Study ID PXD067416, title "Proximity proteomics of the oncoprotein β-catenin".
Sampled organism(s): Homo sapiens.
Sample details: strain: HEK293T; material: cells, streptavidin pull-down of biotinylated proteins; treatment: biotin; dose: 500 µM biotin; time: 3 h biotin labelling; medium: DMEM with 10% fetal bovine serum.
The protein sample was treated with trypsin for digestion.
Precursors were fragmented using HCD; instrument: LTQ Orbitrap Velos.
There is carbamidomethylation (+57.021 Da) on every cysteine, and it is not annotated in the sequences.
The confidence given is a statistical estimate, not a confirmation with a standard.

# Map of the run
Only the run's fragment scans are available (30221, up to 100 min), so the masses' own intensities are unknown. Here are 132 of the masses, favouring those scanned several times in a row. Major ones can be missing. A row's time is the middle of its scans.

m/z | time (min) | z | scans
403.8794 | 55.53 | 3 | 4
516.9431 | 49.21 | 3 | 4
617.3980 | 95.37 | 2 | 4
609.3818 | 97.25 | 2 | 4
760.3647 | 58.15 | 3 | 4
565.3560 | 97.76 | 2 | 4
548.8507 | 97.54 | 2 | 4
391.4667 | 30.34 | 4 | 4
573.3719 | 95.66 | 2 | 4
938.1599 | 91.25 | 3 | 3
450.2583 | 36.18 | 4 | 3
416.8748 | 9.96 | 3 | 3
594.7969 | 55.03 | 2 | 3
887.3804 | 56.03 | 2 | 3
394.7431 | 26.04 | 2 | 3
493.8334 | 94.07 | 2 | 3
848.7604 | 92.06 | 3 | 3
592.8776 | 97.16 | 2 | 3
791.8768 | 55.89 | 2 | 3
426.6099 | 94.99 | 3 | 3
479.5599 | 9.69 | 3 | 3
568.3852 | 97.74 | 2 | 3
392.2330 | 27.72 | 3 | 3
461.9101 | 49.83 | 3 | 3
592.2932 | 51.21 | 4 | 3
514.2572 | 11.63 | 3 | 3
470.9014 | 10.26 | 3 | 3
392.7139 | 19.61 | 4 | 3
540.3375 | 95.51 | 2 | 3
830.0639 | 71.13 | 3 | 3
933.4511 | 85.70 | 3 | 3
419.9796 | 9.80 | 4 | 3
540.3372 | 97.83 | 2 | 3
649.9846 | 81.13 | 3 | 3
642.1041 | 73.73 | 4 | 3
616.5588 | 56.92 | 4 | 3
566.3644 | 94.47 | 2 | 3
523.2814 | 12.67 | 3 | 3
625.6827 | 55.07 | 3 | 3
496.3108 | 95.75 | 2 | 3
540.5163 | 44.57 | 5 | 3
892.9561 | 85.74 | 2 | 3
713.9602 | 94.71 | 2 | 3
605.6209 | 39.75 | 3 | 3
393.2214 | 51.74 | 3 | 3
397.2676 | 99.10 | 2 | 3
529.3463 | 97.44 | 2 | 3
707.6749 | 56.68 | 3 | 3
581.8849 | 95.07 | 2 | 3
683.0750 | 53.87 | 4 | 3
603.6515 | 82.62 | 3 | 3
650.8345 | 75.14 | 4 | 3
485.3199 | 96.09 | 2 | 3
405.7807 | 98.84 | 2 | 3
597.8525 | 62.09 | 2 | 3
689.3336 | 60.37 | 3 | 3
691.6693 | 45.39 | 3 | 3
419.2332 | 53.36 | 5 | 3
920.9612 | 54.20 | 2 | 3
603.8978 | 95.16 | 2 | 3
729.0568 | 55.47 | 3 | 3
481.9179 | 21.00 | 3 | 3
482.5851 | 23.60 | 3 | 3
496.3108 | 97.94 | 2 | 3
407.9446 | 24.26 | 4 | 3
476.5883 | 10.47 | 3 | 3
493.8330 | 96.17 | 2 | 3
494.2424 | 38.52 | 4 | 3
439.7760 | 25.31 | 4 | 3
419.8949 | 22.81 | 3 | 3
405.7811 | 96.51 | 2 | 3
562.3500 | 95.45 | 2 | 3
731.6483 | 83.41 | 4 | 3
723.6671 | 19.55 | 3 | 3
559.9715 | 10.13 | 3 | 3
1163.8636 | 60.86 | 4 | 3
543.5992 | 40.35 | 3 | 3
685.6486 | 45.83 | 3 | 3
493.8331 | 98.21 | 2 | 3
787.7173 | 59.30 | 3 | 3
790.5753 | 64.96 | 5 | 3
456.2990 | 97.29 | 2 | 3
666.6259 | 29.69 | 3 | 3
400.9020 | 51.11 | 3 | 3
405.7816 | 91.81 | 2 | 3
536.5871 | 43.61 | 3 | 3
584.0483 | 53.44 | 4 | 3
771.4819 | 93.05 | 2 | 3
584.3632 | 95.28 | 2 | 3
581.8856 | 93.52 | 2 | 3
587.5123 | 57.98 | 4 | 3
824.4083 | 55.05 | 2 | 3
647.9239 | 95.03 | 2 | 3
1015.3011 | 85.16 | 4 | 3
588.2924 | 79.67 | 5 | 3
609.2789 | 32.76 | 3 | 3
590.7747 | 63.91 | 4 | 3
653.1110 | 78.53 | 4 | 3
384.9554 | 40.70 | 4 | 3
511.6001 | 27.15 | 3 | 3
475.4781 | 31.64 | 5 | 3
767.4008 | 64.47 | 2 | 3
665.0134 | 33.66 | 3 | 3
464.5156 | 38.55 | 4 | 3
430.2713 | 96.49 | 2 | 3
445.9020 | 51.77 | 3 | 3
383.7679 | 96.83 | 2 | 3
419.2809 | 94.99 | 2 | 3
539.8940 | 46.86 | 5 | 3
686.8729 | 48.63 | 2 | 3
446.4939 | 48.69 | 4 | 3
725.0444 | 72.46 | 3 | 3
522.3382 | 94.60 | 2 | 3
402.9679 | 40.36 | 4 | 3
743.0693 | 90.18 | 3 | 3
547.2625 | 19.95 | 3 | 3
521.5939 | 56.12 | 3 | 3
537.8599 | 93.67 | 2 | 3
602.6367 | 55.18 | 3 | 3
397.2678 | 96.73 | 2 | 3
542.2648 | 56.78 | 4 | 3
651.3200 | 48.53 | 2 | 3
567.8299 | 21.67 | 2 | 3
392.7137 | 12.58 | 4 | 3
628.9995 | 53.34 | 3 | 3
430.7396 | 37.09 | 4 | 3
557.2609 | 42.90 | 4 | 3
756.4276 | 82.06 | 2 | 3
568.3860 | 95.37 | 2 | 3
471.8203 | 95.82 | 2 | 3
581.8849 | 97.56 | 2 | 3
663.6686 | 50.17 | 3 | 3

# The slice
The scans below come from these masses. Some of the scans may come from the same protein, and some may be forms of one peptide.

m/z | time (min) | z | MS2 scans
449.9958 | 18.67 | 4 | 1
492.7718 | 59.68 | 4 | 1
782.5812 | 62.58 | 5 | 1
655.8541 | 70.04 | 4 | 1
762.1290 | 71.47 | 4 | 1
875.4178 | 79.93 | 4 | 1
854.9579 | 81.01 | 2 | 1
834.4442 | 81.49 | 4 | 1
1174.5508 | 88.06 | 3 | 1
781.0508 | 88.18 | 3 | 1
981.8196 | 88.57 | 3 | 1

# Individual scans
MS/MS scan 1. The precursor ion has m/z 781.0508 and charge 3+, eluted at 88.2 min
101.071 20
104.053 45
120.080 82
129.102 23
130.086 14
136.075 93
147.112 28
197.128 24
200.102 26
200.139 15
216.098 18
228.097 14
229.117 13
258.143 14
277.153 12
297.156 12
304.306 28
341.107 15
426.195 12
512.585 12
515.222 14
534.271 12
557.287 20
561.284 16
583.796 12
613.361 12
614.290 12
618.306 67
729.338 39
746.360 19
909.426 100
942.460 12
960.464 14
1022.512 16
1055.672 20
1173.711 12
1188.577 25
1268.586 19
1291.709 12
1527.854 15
Peaks accounted for:
y1	147.11
y5	561.28
y6	618.31
y7	746.36
y8	909.43
y9	1022.51
y11	1268.59
b9	960.46
b11	1188.58
y1-H2O	129.10
y1-NH3	130.09
y2-H2O	258.14
y7-NH3	729.34
b3-H2O	228.10
b5-H2O	515.22
b6-H2O	614.29
b9-H2O	942.46
int SQ	216.10
int LD	229.12
int IY	277.15
imm Q	101.07
imm M	104.05
imm Y	136.08
Putative IDs: {"SGTTWVSQILDMIYQGGDLEK": "90%"}
Source protein: Sulfotransferase 1A1 (SULT1A1, P50225) (or a close relative)

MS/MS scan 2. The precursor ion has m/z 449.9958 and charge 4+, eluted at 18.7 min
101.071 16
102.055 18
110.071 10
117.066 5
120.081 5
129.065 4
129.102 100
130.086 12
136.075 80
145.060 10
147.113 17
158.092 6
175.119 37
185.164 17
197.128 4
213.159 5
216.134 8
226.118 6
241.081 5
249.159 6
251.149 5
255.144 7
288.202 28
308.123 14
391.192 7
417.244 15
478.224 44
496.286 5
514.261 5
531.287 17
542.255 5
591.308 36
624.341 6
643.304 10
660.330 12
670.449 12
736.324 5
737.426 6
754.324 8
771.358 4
Peaks accounted for:
y1	175.12
y2	288.20
y3	417.24
y4	531.29
y5	660.33
b2	145.06
y1-NH3	158.09
y4-NH3	514.26
y5-NH3	643.30
y6-NH3	771.36
b3-H2O	255.14
b10-H2O^2+	496.29
a2	117.07
int PGKNVQ	624.34
imm Q	101.07
imm E	102.06
Putative IDs: {"GSKPGKNVQLQENEIR": "90%"}
Source protein: Serine/threonine-protein phosphatase PP1-gamma catalytic subunit (PPP1CC, P36873)

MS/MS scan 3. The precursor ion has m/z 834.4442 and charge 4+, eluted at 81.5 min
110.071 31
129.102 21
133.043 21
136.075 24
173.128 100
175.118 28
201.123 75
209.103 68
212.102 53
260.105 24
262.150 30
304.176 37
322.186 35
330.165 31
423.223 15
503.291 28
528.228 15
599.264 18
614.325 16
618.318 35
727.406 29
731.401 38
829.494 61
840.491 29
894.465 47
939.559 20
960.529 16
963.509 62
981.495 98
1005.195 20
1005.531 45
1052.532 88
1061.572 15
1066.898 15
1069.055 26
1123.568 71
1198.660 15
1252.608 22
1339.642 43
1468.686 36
Peaks accounted for:
y1	175.12
y7	829.49
y8	960.53
y9	1061.57
y17^2+	963.51
y19^2+	1069.06
b6	614.33
b7	727.41
b8	840.49
b9	939.56
b11	1198.66
int PPID	423.22
imm C(cam)	133.04
Putative IDs: {"TGKNNVLIVCVPNPPIDEKNATMPVTMLIR": "90%"}
Source protein: Nuclear pore complex protein Nup50 (NUP50, Q9UKX7)

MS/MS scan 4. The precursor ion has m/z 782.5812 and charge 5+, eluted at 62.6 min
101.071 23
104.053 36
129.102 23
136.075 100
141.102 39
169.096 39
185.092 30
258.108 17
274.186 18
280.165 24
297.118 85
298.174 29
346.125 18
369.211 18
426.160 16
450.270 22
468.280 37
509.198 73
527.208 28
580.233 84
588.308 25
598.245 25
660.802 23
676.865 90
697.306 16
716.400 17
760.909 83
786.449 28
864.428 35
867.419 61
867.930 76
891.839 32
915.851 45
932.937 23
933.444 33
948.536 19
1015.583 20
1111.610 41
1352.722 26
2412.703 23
Peaks accounted for:
y2	274.19
y5	588.31
y6	716.40
y10	1111.61
y13	1352.72
y13^2+	676.87
y15^2+	760.91
b8	864.43
b16^2+	867.42
b17^2+	932.94
int TED	346.13
imm Q	101.07
imm M	104.05
imm Y	136.08
b17^2+ M+1	933.44
Putative IDs: {"SRPEAVSHPLNTVTEDMYTN(deam)GSPAPGSPAQVKGQEVR via the M+1 peak": "65%", "SRPEAVSHPLNTVTEDMYTNGSPAPGSPAQVKGQEVR via the M+2 peak": "25%"}
Source protein: 55 kDa erythrocyte membrane protein (MPP1, Q00013)

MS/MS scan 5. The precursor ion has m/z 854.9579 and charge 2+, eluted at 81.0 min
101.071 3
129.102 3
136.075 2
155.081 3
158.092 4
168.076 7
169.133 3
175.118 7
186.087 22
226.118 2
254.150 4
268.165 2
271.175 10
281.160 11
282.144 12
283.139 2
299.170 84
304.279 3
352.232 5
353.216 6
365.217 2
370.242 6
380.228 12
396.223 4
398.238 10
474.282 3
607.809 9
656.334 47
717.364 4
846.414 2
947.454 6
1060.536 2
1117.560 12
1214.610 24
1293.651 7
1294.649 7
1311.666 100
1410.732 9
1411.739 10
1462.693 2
Peaks accounted for:
y1	175.12
y3	474.28
y5	717.36
y6	846.41
y7	947.45
y8	1060.54
y9	1117.56
y10	1214.61
y10^2+	607.81
y11	1311.67
y11^2+	656.33
y12	1410.73
b2	186.09
b3	299.17
b4	398.24
y11-H2O	1293.65
y11-NH3	1294.65
b2-H2O	168.08
b3-H2O	281.16
b3-NH3	282.14
b4-H2O	380.23
a1	101.07
a2	158.09
a3	271.18
a4	370.24
int PG	155.08
int PGL	268.17
int PPGL	365.22
y12 M+1	1411.74
Putative IDs: {"QGIVPPGLTENELWR": "99%"}
Source protein: Sideroflexin-1 (SFXN1, Q9H9B4)

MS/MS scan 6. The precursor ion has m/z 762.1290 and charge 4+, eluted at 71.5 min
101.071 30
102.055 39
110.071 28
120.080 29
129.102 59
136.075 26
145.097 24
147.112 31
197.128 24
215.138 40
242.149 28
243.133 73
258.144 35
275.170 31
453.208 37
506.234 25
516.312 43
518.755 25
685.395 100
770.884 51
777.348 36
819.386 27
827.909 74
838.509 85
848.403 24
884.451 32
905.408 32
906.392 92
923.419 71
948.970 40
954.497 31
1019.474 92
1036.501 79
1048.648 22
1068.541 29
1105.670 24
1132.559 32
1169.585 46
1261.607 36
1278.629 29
Peaks accounted for:
y1	147.11
y2	275.17
y4	516.31
y8	954.50
y9	1068.54
y10	1169.59
y14^2+	770.88
y15^2+	827.91
y16^2+	884.45
y17^2+	948.97
b9	923.42
b10	1036.50
b10^2+	518.76
b12	1278.63
y1-H2O	129.10
y2-NH3	258.14
b5-NH3	506.23
b8-NH3	777.35
b9-H2O	905.41
b9-NH3	906.39
b9-H2O^2+	453.21
b10-NH3	1019.47
b11-NH3	1132.56
b12-NH3	1261.61
a1	101.07
int EI-CO	215.14
int QL	242.15
int EI	243.13
imm E	102.06
imm H	110.07
Putative IDs: {"QGSLHVGDEILEINGTNVTNHSVDQLQK": "90%"}
Source protein: 55 kDa erythrocyte membrane protein (MPP1, Q00013)

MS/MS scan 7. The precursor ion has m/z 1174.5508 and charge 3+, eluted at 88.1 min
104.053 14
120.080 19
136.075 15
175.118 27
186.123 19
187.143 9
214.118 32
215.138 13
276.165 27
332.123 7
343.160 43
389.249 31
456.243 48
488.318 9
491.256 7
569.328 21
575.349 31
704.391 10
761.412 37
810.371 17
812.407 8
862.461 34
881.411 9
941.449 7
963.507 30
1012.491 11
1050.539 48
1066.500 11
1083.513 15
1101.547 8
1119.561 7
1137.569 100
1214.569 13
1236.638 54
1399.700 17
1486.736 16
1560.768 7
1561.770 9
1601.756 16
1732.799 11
Peaks accounted for:
y1	175.12
y2	276.17
y3	389.25
y4	488.32
y5	575.35
y6	704.39
y7	761.41
y8	862.46
y9	963.51
y10	1050.54
y11	1137.57
y12	1236.64
y13	1399.70
y14	1486.74
y15	1601.76
y16	1732.80
b2	214.12
b3	343.16
b4	456.24
b5	569.33
b7	812.41
b8	941.45
b9	1012.49
b11	1214.57
y11-H2O	1119.56
b10-NH3	1066.50
a2	186.12
int IT-CO	187.14
int IT	215.14
imm M	104.05
imm F	120.08
imm Y	136.08
Putative IDs: {"NVELINEEAAMFDSLLMDSYVSSTTGESVITR": "90%"}
Source protein: Importin subunit alpha-7 (KPNA6, O60684)

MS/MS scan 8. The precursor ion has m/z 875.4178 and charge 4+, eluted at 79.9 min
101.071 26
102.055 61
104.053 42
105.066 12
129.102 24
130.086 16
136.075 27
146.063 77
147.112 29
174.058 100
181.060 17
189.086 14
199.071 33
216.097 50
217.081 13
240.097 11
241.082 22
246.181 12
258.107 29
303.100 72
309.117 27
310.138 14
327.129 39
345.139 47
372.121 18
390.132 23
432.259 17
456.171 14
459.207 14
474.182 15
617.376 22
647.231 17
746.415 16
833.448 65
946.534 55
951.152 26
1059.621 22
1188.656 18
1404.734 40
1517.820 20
Peaks accounted for: nothing assigned
Putative IDs: unknown

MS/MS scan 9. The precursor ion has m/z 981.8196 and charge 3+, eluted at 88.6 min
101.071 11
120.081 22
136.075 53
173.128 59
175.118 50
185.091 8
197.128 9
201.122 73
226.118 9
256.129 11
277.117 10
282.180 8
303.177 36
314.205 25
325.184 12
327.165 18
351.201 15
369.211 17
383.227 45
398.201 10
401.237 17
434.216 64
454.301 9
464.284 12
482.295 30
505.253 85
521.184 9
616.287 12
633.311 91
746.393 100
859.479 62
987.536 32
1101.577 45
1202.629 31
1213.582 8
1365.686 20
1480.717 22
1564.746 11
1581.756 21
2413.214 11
Peaks accounted for:
y1	175.12
y2	303.18
y3	434.22
y4	505.25
y5	633.31
y6	746.39
y7	859.48
y8	987.54
y9	1101.58
y10	1202.63
y11	1365.69
y12	1480.72
y13	1581.76
b2	201.12
b3	314.21
b4	401.24
y5-NH3	616.29
y13-NH3	1564.75
b4-H2O	383.23
b5-H2O	482.30
a2	173.13
int FE	277.12
int FEED	521.18
imm Q	101.07
imm F	120.08
imm Y	136.08
Putative IDs: {"SLLSVFEEDAGTLTDYTNQLLQAMQR": "99%"}
Source protein: DCC-interacting protein 13-beta (APPL2, Q8NEU8)

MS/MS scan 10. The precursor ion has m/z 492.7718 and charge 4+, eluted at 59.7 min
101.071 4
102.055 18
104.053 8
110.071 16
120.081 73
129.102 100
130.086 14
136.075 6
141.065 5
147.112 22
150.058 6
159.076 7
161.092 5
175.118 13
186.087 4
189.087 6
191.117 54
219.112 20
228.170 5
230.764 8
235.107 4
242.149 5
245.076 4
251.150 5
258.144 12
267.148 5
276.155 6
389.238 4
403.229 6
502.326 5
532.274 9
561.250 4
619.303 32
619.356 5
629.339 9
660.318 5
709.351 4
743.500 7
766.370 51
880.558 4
Peaks accounted for:
y1	147.11
y2	276.16
y3	389.24
y4	502.33
y6	743.50
y7	880.56
y10^2+	619.36
b2	228.17
b6	660.32
y1-H2O	129.10
y1-NH3	130.09
y2-H2O	258.14
imm E	102.06
imm H	110.07
Putative IDs: {"VKTSEDADELHKILLEK": "99%"}
Source protein: Nuclear pore complex protein Nup50 (NUP50, Q9UKX7)

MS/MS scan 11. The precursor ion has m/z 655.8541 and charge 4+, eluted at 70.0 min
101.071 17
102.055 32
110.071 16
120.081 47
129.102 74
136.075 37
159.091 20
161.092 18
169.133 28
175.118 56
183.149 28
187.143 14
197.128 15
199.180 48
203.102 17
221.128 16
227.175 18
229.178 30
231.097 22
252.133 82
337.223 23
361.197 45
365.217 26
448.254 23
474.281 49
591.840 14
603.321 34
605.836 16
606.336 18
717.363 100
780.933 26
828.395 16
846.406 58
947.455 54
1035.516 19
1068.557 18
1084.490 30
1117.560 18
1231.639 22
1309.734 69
Relative to scan 5, the neutral mass is about 911.49 Da heavier. The peaks in common include that scan's y1, y3, y5, y6, y7 and y9. Moved by the same mass: that scan's b4 to 1309.73 (b11 here).
Peaks accounted for:
y1	175.12
y2	361.20
y3	474.28
y4	603.32
y5	717.36
y6	846.41
y7	947.46
y9	1117.56
b10^2+	605.84
b11	1309.73
b14^2+	780.93
y6-H2O	828.40
int VP-CO	169.13
int VP	197.13
int TE-CO	203.10
int TE	231.10
int PPG	252.13
int PPGL	365.22
imm Q	101.07
imm E	102.06
imm H	110.07
imm Y	136.08
imm W	159.09
b10^2+ M+1	606.34
Putative IDs: {"KIVHDYRQGIVPPGLTENELWR": "99%"}
Source protein: Sideroflexin-1 (SFXN1, Q9H9B4)

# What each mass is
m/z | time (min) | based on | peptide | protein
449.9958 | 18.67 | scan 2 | GSKPGKNVQLQENEIR | PPP1CC
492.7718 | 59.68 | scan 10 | VKTSEDADELHKILLEK | NUP50
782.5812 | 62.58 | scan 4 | SRPEAVSHPLNTVTEDMYTN(deam)GSPAPGSPAQVKGQEVR via the M+1 peak (uncertain) | MPP1
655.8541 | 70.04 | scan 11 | KIVHDYRQGIVPPGLTENELWR | SFXN1
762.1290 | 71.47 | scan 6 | QGSLHVGDEILEINGTNVTNHSVDQLQK | MPP1
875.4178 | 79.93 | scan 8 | unknown | -
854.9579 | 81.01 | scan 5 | QGIVPPGLTENELWR | SFXN1
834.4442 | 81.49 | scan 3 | TGKNNVLIVCVPNPPIDEKNATMPVTMLIR | NUP50
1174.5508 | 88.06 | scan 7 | NVELINEEAAMFDSLLMDSYVSSTTGESVITR | KPNA6
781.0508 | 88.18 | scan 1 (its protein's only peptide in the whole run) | SGTTWVSQILDMIYQGGDLEK | SULT1A1 (or a close relative) (rests on one peptide)
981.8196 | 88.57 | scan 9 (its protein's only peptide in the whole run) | SLLSVFEEDAGTLTDYTNQLLQAMQR | APPL2 (rests on one peptide)

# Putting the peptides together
- Scans 3 and 10: 2 peptides of Nuclear pore complex protein Nup50 (NUP50, Q9UKX7). These scans cover residues 419-465 of its 468 residues.
- Scans 4 and 6: 2 peptides of 55 kDa erythrocyte membrane protein (MPP1, Q00013). These scans cover residues 31-67 and 108-135 of its 466 residues.
- Scans 5 and 11: 2 peptides of Sideroflexin-1 (SFXN1, Q9H9B4). These scans cover residues 49-70 of its 322 residues.